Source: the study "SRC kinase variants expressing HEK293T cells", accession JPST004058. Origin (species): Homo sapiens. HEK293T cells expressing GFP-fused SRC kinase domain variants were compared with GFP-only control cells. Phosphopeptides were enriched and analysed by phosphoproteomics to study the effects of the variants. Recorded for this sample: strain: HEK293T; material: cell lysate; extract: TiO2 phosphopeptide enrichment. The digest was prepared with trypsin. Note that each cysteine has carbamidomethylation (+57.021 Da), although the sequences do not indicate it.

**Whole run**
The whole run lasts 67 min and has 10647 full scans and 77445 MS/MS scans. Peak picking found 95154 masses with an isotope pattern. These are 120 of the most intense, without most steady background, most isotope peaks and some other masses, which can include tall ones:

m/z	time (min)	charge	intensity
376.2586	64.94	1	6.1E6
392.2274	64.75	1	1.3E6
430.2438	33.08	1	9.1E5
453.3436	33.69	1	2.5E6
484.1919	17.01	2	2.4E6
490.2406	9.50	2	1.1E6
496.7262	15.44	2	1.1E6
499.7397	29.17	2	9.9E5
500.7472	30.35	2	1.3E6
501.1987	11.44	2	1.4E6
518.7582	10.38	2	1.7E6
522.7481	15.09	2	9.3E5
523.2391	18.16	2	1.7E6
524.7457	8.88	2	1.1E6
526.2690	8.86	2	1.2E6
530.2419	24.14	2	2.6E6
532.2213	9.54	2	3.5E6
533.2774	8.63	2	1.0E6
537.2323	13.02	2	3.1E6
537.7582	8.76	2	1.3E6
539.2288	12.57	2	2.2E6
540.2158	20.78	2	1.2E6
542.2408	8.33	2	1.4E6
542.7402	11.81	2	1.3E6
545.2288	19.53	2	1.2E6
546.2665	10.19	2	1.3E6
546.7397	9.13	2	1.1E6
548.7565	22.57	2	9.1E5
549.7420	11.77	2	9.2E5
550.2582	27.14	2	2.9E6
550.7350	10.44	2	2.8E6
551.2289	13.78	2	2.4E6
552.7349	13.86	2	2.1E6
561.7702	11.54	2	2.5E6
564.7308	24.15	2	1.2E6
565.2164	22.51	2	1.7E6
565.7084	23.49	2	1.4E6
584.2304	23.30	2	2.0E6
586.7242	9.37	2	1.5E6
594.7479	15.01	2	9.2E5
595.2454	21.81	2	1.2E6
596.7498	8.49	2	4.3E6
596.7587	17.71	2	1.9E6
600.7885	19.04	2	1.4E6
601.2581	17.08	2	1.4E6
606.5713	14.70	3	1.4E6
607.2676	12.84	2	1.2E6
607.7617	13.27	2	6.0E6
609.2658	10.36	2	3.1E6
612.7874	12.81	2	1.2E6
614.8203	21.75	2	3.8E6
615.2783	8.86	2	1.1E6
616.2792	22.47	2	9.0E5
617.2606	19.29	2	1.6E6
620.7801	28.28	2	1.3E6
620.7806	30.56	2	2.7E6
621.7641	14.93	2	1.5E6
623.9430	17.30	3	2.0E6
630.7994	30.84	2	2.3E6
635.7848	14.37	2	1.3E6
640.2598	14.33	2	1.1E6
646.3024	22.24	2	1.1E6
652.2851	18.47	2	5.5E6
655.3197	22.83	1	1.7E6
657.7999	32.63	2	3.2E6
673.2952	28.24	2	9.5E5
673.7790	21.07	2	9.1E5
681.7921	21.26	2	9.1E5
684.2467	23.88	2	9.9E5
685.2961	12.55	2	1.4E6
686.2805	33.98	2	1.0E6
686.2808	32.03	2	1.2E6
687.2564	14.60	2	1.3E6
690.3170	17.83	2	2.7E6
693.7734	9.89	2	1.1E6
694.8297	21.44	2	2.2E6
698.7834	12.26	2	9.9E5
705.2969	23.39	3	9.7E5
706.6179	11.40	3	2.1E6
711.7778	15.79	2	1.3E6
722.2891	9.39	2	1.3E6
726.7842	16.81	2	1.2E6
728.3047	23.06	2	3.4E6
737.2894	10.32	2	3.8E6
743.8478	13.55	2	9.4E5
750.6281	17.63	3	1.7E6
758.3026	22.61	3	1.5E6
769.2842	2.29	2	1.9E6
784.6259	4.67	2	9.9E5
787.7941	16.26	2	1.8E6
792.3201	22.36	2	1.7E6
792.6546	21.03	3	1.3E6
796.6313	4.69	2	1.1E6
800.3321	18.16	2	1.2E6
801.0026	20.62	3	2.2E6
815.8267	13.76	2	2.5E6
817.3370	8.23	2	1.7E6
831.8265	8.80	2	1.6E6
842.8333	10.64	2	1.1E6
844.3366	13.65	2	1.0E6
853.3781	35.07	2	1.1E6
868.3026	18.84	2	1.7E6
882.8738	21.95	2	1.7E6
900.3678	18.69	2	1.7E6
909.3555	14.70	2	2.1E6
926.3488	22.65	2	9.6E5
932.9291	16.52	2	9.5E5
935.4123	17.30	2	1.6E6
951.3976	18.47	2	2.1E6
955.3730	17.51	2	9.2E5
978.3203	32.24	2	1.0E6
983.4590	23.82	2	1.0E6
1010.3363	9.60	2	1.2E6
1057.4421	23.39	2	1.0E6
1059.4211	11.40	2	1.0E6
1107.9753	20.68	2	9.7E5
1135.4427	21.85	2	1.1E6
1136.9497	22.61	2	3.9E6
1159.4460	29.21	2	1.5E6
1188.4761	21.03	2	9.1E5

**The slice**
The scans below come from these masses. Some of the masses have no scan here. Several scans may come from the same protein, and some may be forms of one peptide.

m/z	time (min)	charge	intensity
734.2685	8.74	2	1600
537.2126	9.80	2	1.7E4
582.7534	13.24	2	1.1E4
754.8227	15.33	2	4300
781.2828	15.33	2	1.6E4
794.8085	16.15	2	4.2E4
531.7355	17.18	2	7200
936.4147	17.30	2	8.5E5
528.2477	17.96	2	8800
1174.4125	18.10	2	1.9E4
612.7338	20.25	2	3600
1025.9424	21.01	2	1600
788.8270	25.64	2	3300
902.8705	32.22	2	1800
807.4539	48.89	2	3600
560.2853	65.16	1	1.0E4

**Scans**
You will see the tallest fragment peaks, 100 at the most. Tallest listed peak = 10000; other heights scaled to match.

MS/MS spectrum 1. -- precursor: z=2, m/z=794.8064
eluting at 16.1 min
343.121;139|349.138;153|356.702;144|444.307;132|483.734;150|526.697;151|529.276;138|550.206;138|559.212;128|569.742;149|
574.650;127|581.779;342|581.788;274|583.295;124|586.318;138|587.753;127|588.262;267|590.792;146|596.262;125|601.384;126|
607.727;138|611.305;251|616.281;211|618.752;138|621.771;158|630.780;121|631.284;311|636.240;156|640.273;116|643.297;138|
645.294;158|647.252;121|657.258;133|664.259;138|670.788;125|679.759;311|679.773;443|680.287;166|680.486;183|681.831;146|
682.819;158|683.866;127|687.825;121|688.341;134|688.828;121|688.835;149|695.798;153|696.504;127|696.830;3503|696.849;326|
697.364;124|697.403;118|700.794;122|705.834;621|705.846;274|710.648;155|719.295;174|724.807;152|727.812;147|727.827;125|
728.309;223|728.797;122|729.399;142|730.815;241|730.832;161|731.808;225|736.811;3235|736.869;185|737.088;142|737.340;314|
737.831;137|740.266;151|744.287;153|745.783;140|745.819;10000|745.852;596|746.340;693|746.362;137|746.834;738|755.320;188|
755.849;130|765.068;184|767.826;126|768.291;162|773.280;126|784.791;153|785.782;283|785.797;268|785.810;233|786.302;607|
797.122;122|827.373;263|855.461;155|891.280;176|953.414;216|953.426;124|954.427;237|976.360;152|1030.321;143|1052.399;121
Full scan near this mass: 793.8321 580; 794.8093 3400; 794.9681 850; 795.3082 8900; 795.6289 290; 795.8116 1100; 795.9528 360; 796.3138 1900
Explained peaks:
y3 +LRR: 444.307
y4 +S(ph): 611.305
y6 +ES: 827.373
y9^2 +YGS(ph): 607.727
y10^2 +G: 636.240
y11^2 +S: 679.759
y12^2 +E: 744.287
b8: 891.280
y6-H3PO4: 729.399
y7-H2O: 976.360
y8-H3PO4: 953.414
y11-H3PO4^2: 630.780
b7-H3PO4: 664.259
precursor-H3PO4^2: 745.819
precursor-H2O^2: 785.797
precursor-NH3^2: 786.302
Proposed peptide: TESGYGS(ph)ESS(ph)LRR
Certainty: 25%
Other contenders: TESGY(ph)GSESS(ph)LRR (prob. 25%); TES(ph)GYGSESS(ph)LRR (prob. 20%); TESGY(ph)GSES(ph)SLRR (prob. 5%)
Same sequence; the site is what is uncertain.
From: Ceramide transfer protein (CERT1, Q9Y5P4), if the peptide is right

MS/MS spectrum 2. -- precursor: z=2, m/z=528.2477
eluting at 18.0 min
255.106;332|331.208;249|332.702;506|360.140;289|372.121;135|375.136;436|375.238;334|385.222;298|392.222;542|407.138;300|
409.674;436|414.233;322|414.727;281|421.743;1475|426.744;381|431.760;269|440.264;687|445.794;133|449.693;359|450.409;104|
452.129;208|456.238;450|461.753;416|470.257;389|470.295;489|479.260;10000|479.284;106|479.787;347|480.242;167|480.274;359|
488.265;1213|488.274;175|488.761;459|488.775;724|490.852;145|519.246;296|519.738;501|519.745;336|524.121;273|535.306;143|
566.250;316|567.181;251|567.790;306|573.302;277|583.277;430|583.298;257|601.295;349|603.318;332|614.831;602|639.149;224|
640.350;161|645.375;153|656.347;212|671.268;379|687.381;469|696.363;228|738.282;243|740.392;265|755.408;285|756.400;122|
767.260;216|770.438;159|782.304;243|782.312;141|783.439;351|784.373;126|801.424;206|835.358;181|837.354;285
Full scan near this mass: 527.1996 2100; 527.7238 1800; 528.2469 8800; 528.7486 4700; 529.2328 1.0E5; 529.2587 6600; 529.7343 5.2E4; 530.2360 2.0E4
Explained peaks:
y3 +TVR: 375.238
b3 +DRL: 385.222
b6 +S(ph)ET: 782.312
y5-H3PO4: 573.302
precursor-H3PO4^2: 479.260
precursor-H2O^2: 519.246
precursor-NH3^2: 519.738
precursor-H2O^2 iso1: 519.745
Proposed peptide: DRLS(ph)ETVR
Certainty: 75%
Other contenders: DRLSET(ph)VR (prob. 25%)
Same sequence; the site is what is uncertain.
From: Lymphoid-specific helicase (HELLS, Q9NRZ9)

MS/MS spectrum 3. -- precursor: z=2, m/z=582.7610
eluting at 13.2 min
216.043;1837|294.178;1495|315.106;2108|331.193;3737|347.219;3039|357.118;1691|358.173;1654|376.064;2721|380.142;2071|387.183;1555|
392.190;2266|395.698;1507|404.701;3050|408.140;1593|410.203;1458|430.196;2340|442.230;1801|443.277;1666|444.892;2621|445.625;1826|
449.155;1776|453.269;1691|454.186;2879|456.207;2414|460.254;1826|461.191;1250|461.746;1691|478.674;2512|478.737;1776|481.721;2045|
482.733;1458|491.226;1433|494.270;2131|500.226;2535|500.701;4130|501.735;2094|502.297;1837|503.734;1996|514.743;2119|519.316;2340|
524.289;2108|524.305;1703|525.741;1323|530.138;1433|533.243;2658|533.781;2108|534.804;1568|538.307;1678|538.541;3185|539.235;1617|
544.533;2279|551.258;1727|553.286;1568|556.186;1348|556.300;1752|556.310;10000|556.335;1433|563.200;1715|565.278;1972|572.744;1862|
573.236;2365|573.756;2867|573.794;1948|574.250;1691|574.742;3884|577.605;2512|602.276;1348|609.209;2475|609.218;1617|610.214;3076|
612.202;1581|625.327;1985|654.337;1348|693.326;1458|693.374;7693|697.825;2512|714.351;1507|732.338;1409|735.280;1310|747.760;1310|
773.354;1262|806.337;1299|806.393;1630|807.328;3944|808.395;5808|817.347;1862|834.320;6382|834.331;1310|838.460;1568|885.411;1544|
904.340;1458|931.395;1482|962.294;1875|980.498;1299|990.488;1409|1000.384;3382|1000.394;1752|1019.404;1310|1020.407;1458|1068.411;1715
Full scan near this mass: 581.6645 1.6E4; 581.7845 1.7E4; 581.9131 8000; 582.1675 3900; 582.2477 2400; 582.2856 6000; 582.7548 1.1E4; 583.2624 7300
Explained peaks:
y3 +PSK: 331.193
y5 +PQ: 556.310
y6 +H: 693.374
y7 +D: 808.395
y7^2: 404.701
b2 +Y(ph)L: 357.118
b4 +DH: 609.209
b6 +PQ: 834.320
y4-NH3: 442.230
y7-H2O^2: 395.698
b8-H2O: 1000.394
b8-H2O^2: 500.701
a1: 216.043
precursor-H2O^2: 573.756
precursor-NH3^2: 574.250
internal-PQPS: 410.203
Proposed peptide: Y(ph)LDHPQPSK
Certainty: 98%
From: DNA polymerase lambda (POLL, Q9UGP5)

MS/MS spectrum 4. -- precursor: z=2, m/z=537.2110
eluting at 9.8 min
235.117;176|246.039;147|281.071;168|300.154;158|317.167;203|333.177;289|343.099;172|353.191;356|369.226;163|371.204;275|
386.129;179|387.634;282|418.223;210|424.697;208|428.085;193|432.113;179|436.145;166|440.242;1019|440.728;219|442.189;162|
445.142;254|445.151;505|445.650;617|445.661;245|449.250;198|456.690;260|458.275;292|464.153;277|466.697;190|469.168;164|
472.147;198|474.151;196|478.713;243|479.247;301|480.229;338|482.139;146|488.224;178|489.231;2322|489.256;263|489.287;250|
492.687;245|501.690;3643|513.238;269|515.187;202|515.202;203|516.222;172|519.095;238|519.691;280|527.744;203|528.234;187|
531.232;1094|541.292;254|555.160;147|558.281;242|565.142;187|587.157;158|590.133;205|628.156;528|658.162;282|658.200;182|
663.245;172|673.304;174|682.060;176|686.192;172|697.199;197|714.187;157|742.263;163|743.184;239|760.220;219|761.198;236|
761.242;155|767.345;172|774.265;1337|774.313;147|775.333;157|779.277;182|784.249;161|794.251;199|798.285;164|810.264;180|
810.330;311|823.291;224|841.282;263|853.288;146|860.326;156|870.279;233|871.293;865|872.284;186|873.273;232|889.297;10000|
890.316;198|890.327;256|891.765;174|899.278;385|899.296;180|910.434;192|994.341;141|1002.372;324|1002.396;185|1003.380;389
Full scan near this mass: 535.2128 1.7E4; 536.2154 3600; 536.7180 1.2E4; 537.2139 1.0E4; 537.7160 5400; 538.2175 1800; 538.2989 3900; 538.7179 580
Explained peaks:
y3 +HSK: 371.204
y4 +C: 531.232
y5 +Y(ph): 774.265
y5^2: 387.634
y6 +D: 889.297
y6^2: 445.151
y7 +L: 1002.372
y7^2: 501.690
b3 +ALD: 300.154
b7^2: 464.153
y3-H2O: 353.191
y6-H2O: 871.293
y6-H2O^2: 436.145
y7-H2O^2: 492.687
precursor-H3PO4^2: 488.224
internal-LDY(ph): 472.147
internal-DY(ph)C: 519.095
internal-Y(ph)CHS: 628.156
y7 iso1: 1003.380
Proposed peptide: ALDY(ph)CHSK
Certainty: 99%
From: Casein kinase II subunit alpha' (CSNK2A2, P19784)

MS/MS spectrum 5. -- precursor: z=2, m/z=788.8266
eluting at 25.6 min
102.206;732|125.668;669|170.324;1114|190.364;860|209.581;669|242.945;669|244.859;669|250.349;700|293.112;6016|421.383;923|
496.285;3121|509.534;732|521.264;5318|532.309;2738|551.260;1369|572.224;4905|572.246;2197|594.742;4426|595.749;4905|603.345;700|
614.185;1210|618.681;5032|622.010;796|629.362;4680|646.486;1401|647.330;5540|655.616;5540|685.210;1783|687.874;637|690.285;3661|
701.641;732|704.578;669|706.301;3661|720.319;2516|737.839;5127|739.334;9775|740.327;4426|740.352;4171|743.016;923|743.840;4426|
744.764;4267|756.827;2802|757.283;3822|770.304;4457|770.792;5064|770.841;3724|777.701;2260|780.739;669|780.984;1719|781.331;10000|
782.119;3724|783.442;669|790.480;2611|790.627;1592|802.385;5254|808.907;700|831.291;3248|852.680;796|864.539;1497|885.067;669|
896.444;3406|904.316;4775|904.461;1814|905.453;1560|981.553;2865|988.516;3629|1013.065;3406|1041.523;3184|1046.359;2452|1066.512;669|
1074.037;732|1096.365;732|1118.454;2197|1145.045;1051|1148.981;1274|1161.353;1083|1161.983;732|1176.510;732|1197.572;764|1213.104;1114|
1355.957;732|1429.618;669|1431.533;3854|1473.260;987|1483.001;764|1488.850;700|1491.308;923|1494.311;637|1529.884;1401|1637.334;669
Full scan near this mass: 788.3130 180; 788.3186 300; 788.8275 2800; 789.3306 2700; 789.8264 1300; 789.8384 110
Explained peaks:
y5: 532.309
y6 +D: 647.330
y8 +WA: 904.461
y9 +H: 1041.523
y9^2: 521.264
b2 +YE: 293.112
Proposed peptide: YEY(ph)HWADGTNIK
Certainty: 90%
From: MOB kinase activator 1A (MOB1A, Q9H8S9) (or a close relative)

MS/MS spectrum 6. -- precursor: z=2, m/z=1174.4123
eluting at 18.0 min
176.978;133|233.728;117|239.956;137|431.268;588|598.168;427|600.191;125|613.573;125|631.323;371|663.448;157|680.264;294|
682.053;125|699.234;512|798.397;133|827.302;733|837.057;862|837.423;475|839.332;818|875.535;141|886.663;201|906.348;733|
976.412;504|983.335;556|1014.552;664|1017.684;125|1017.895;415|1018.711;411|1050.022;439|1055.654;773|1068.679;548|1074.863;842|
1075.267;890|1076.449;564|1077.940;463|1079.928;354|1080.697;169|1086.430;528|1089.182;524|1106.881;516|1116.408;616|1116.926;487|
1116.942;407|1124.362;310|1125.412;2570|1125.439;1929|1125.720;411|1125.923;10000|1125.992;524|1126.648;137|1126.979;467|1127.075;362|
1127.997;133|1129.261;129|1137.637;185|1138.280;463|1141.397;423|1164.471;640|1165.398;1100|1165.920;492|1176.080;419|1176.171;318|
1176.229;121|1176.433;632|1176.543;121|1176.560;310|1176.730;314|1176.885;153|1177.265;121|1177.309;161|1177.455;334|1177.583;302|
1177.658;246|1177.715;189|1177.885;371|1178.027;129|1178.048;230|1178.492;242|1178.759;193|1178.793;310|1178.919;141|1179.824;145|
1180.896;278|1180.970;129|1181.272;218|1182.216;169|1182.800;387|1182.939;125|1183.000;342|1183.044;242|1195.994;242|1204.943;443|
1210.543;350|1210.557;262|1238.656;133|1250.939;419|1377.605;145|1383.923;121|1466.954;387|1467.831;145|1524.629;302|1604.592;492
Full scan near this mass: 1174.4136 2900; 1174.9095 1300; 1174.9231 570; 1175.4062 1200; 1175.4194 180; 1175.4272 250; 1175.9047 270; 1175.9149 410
Explained peaks:
y3 +QKR: 431.268
y6 +DYQ: 837.423
y9 +EED: 1210.543
b5: 598.168
b9: 1138.280
y12-NH3: 1604.592
precursor-H3PO4^2: 1125.412
precursor-H2O^2: 1165.398
Proposed peptide: S(ph)LDSDES(ph)EDEEDDYQQKR
Certainty: 50%
Other contenders: S(ph)LDS(ph)DESEDEEDDYQQKR (prob. 5%)
Same sequence; the site is what is uncertain.
From: 28 kDa heat- and acid-stable phosphoprotein (PDAP1, Q13442), if the peptide is right

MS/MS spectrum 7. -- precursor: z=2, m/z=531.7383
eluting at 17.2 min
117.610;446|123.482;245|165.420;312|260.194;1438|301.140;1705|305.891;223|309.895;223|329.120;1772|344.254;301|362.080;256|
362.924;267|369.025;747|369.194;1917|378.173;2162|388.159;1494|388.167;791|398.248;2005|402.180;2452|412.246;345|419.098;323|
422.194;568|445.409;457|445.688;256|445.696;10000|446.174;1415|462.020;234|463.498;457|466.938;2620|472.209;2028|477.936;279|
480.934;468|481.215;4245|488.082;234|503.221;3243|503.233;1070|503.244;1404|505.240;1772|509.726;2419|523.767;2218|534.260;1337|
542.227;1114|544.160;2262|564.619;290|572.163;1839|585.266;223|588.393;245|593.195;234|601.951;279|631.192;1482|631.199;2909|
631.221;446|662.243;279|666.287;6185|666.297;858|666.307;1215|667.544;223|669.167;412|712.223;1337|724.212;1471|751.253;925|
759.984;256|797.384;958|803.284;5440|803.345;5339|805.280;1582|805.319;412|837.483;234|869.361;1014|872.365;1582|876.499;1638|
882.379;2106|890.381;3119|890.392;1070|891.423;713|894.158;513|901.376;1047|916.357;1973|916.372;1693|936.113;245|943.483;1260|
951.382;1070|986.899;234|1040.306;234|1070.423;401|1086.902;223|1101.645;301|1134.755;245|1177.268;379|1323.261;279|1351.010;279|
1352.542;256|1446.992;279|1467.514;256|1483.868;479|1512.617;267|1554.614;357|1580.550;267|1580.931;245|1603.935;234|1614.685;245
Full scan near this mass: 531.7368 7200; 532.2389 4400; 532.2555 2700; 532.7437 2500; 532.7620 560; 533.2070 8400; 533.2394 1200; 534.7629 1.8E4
Explained peaks:
y2 +IK: 260.194
y3 +Y(ph): 503.221
y4 +Y: 666.287
y5 +H: 803.345
y5^2: 402.180
y6 +S: 890.381
y6^2: 445.696
y7^2 +A: 481.215
b6: 803.284
b7 +I: 916.357
y6-H2O: 872.365
y7-H2O^2: 472.209
b5-H2O: 542.227
internal-SHY: 388.159
internal-HYY(ph): 544.160
internal-SHYY(ph): 631.192
Proposed peptide: TASHYY(ph)IK
Certainty: 95%
From: Activating signal cointegrator 1 complex subunit 3 (ASCC3, Q8N3C0)

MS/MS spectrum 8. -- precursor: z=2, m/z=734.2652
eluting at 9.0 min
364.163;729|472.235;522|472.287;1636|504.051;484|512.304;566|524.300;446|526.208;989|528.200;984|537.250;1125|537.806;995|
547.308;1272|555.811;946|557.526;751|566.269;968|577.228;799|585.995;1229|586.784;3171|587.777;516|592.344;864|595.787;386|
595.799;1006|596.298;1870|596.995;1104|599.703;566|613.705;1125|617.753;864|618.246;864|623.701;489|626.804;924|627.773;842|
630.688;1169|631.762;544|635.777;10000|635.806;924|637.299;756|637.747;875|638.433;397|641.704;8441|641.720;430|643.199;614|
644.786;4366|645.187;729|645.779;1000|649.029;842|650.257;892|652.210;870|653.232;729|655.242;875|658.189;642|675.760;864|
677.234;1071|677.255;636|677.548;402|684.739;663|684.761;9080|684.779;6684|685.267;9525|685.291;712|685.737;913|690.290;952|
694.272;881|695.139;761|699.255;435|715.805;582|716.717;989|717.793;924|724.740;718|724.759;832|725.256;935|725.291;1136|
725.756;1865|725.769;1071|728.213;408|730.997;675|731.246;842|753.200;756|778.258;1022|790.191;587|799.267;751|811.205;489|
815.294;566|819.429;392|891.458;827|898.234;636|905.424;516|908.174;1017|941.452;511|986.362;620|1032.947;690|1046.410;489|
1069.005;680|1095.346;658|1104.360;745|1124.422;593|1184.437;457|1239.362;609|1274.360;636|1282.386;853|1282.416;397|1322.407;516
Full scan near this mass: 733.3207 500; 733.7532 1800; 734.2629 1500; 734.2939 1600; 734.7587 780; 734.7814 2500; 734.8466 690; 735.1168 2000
Explained peaks:
y3 +CGK: 364.163
y5 +CE: 653.232
y9: 1282.386
y9^2: 641.704
b4: 526.208
b5 +E: 655.242
b6 +C: 815.294
b8 +CE: 1104.360
b9-H2O^2: 623.701
b10-H2O^2: 652.210
precursor-H3PO4^2: 685.267
precursor-H2O^2: 725.256
precursor-NH3^2: 725.756
internal-PY(ph)ECC: 790.191
Proposed peptide: GKPY(ph)ECCECGK
Certainty: 90%
From: Zinc finger protein 792 (ZNF792, Q3KQV3)

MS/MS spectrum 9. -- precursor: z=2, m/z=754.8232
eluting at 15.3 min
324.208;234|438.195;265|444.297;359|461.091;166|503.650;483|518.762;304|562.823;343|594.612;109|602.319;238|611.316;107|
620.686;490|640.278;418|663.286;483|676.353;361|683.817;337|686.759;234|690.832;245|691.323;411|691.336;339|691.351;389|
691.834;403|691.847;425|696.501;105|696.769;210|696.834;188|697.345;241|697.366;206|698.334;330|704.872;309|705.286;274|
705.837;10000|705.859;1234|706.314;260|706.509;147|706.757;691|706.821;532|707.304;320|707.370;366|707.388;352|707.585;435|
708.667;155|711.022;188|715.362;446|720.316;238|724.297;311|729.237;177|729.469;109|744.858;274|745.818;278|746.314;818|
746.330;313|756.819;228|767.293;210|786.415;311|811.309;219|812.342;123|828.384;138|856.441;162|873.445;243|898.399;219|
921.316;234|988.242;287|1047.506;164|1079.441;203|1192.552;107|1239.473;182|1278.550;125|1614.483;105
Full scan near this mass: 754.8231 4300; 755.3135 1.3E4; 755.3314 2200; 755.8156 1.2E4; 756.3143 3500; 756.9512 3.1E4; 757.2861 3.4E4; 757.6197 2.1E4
Explained peaks:
y3 +LRR: 444.297
y5 +SS(ph): 698.334
y11: 1278.550
b8: 811.309
y8-H3PO4: 873.445
y9-H3PO4^2: 518.762
precursor-H3PO4^2: 705.837
precursor-H2O^2: 745.818
precursor-NH3^2: 746.314
Proposed peptide: TESGYGSESS(ph)LRR
Certainty: 45%
Other contenders: TESGYGSES(ph)SLRR (prob. 45%)
Same sequence; the site is what is uncertain.
From: Ceramide transfer protein (CERT1, Q9Y5P4)

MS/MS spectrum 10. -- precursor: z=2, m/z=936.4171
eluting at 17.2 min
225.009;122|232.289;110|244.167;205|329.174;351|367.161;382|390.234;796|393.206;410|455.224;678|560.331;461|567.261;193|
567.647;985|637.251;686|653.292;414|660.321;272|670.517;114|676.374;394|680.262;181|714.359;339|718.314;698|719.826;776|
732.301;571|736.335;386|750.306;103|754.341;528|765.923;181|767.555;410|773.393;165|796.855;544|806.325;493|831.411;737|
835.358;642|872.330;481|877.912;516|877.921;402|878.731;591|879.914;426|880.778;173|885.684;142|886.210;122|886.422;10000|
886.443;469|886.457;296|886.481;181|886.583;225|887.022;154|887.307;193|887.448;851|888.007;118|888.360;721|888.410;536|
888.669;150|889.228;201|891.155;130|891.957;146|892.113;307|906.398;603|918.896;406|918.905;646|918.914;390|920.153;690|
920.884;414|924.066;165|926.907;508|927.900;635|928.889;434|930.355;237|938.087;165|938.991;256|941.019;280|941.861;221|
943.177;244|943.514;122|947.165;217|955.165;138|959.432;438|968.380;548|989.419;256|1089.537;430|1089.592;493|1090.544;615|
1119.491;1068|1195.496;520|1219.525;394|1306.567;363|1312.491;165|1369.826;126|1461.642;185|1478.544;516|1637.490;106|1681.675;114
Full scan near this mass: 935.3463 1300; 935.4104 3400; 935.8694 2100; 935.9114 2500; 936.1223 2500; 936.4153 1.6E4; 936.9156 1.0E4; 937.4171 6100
Explained peaks:
y2 +PK: 244.167
y6: 732.301
y11: 1219.525
y12 +S: 1306.567
y15^2 +SAQ: 796.855
b4: 367.161
b7 +AQS: 653.292
b8 +T: 754.341
b15: 1461.642
b8-H2O: 736.335
b16-NH3^2: 806.325
precursor-NH3^2: 927.900
Proposed peptide: (pyro)-QPASAQSTPSTTPHSS(ph)PK
Certainty: 65%
Other contenders: (pyro)-QPASAQSTPSTTPHS(ph)SPK (prob. 20%)
Same sequence; the site is what is uncertain.
From: Putative monooxygenase p33MONOX (KIAA1191, Q96A73)

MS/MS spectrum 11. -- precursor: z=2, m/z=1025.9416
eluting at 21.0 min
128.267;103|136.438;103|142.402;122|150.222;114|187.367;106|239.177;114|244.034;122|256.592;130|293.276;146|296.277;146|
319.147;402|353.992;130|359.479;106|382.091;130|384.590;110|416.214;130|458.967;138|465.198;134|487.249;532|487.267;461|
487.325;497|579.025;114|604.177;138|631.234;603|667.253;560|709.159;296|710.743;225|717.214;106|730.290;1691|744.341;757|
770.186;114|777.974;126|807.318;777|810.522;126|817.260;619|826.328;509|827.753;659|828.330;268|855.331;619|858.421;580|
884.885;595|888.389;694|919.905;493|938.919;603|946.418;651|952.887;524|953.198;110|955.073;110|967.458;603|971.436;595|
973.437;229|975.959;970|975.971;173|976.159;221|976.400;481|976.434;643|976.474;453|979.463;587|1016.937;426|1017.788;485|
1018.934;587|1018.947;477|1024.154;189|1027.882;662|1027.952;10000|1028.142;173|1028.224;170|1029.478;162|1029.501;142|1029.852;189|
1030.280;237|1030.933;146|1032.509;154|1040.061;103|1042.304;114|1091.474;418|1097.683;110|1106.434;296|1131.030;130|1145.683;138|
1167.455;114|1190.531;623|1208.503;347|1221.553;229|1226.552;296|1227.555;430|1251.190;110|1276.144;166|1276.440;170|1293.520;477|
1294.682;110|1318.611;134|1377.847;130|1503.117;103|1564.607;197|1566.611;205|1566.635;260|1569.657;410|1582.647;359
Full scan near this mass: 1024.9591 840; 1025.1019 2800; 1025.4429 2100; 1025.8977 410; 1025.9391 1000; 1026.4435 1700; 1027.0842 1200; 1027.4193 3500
Explained peaks:
y4: 487.267
y5 +Y(ph): 730.290
y7 +QL: 971.436
y10 +PAS: 1226.552
b8: 667.253
b14: 1208.503
b16 +LY(ph): 1564.607
y19-H2O^2: 973.437
b10-H2O: 807.318
precursor-H2O^2: 1016.937
y10 iso1: 1227.555
Proposed peptide: SGSSSSSSGTPASQLY(ph)PQSR
Certainty: 90%
From: Kinesin-like protein KIF3B (KIF3B, O15066)

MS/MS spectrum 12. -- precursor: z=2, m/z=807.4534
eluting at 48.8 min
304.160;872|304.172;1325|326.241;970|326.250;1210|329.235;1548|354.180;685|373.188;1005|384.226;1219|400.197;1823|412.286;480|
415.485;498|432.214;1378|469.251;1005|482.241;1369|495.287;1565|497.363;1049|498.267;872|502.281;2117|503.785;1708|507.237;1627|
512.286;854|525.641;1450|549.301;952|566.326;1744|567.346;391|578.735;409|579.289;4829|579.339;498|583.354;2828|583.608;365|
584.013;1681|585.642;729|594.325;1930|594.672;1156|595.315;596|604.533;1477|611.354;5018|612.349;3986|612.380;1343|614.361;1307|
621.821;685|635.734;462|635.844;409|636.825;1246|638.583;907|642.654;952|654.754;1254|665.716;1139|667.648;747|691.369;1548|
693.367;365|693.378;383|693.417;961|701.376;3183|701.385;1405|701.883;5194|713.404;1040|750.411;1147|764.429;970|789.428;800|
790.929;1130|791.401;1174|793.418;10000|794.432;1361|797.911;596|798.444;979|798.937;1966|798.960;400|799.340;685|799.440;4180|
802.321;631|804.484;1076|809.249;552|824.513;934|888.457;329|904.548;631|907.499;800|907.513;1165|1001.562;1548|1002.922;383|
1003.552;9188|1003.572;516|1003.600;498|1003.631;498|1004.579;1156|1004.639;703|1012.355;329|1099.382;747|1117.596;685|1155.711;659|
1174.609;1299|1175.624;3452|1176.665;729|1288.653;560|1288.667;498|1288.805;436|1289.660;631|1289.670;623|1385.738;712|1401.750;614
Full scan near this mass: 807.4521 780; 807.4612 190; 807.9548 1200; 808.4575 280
Explained peaks:
y2 +ER: 304.160
y3 +Q: 432.214
y4 +F: 579.289
y6 +TI: 793.418
y8 +PI: 1003.552
y8^2: 502.281
y9 +N: 1117.596
y10 +G: 1174.609
y11 +N: 1288.667
y12 +I: 1401.750
y12^2: 701.376
b3 +LVI: 326.241
b6 +NGN: 611.354
b6-NH3: 594.325
b7-NH3: 691.369
a6: 583.354
precursor-H2O^2: 798.444
precursor-NH3^2: 798.937
y12^2 iso1: 701.883
y11 iso1: 1289.660
y11 iso1: 1289.670
Proposed peptide: LVINGNPITIFQER
Certainty: 99%
From: Glyceraldehyde-3-phosphate dehydrogenase (GAPDH, P04406)

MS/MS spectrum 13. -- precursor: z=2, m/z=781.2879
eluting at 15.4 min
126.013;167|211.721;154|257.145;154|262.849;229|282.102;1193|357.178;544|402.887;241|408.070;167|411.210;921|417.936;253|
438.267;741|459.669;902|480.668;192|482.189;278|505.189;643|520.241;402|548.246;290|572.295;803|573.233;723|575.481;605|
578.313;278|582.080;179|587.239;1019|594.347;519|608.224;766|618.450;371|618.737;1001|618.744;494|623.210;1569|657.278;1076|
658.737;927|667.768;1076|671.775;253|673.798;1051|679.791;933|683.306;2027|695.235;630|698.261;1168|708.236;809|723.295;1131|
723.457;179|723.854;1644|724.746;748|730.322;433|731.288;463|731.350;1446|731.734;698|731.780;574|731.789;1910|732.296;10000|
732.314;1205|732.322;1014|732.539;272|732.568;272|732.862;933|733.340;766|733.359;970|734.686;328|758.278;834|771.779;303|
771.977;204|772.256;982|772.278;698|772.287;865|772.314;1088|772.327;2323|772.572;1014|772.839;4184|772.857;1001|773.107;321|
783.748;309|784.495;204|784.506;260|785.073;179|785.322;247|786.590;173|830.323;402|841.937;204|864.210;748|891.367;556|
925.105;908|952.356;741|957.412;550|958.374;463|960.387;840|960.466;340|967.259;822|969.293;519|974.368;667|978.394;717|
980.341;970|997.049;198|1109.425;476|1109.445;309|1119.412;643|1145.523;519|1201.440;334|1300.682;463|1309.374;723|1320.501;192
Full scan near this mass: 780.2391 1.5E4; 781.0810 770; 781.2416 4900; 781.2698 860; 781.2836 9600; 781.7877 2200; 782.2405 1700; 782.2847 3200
Explained peaks:
y6: 891.367
y7 +S: 978.394
y8 +M: 1109.425
y11^2 +DGS(ph): 724.746
b11^2: 708.236
y7-H2O: 960.387
b6-H3PO4: 573.233
precursor-H3PO4^2: 732.296
precursor-H2O^2: 772.278
Proposed peptide: LDGS(ph)MSY(ph)SEREK
Certainty: 80%
From: Lymphoid-specific helicase (HELLS, Q9NRZ9), if the peptide is right

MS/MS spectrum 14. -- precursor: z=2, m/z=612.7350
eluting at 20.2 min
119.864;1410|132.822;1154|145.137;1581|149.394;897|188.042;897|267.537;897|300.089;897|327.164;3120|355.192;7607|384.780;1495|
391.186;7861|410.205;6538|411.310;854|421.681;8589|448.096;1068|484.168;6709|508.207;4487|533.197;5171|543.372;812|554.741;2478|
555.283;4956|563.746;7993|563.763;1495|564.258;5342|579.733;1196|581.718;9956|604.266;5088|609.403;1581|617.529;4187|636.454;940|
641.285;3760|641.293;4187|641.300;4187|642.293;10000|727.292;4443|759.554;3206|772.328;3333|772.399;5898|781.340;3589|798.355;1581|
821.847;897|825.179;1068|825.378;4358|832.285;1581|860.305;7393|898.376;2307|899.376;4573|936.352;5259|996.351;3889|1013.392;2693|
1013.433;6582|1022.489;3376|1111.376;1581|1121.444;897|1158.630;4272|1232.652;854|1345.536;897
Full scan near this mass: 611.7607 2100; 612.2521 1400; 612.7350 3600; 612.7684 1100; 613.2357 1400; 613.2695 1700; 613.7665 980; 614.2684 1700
Explained peaks:
y3 +SER: 391.186
y5 +SY: 641.285
y6 +M: 772.328
y8 +GS(ph): 996.351
y9 +D: 1111.376
y8-H3PO4: 898.376
y9-H3PO4: 1013.392
precursor-H3PO4^2: 563.746
Proposed peptide: LDGS(ph)MSYSER
Certainty: 99%
From: Lymphoid-specific helicase (HELLS, Q9NRZ9)

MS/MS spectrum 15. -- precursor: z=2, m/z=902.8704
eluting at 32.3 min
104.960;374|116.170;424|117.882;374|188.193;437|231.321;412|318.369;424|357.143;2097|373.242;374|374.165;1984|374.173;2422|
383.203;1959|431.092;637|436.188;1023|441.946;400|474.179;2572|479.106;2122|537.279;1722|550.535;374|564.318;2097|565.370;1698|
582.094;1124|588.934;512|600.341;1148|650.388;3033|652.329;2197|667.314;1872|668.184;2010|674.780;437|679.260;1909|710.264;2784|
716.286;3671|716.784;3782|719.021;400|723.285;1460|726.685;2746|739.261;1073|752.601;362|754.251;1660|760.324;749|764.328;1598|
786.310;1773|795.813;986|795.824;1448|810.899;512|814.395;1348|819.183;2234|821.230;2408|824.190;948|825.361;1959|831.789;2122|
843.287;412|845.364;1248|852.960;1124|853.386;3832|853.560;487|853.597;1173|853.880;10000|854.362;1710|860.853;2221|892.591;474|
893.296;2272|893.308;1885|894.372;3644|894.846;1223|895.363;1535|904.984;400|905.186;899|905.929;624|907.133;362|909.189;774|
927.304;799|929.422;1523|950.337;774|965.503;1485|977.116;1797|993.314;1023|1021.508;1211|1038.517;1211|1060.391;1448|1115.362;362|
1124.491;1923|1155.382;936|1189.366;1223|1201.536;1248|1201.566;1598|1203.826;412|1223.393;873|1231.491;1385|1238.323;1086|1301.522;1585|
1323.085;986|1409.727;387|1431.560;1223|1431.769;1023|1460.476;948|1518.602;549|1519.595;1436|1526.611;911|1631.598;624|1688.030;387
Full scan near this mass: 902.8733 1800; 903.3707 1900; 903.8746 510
Explained peaks:
y4: 564.318
y11: 1431.560
y11^2: 716.286
y12 +S: 1518.602
b4: 374.165
y13-H2O^2: 786.310
b4-NH3: 357.143
b9-H2O: 993.314
b11-H2O: 1223.393
precursor-H3PO4^2: 853.880
y11^2 iso1: 716.784
Proposed peptide: SQASPS(ph)EDEETFELR
Certainty: 55%
Other contenders: SQASPSEDEET(ph)FELR (prob. 5%)
Same sequence; the site is what is uncertain.
From: BTB/POZ domain-containing adapter for CUL3-mediated RhoA degradation protein 2 (TNFAIP1, Q13829), if the peptide is right

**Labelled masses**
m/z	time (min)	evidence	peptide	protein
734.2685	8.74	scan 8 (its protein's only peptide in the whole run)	GKPY(ph)ECCECGK	ZNF792 (rests on one peptide)
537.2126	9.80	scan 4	ALDY(ph)CHSK	CSNK2A2
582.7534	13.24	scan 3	Y(ph)LDHPQPSK	POLL
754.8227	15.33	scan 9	TESGYGSESS(ph)LRR (site uncertain)	CERT1
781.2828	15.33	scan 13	LDGS(ph)MSY(ph)SEREK (uncertain)	HELLS, if the peptide is right
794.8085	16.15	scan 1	TESGYGS(ph)ESS(ph)LRR (only a guess)	CERT1, if the peptide is right
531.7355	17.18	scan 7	TASHYY(ph)IK	ASCC3
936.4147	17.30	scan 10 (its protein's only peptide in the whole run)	(pyro)-QPASAQSTPSTTPHSS(ph)PK (site uncertain)	KIAA1191 (rests on one peptide)
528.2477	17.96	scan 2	DRLS(ph)ETVR (site uncertain)	HELLS
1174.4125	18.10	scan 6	S(ph)LDSDES(ph)EDEEDDYQQKR (only a guess)	PDAP1, if the peptide is right
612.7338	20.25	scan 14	LDGS(ph)MSYSER	HELLS
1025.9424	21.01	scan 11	SGSSSSSSGTPASQLY(ph)PQSR	KIF3B
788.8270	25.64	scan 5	YEY(ph)HWADGTNIK	MOB1A (or a close relative)
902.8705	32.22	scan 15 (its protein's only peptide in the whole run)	SQASPS(ph)EDEETFELR (uncertain)	TNFAIP1, if the peptide is right (rests on one peptide)
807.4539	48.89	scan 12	LVINGNPITIFQER	GAPDH
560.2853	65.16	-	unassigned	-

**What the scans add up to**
- Scans 2 and 14: 2 peptides of Lymphoid-specific helicase (HELLS, Q9NRZ9). These scans cover residues 185-192 and 645-654 of its 838 residues. Scan 13 may belong here too.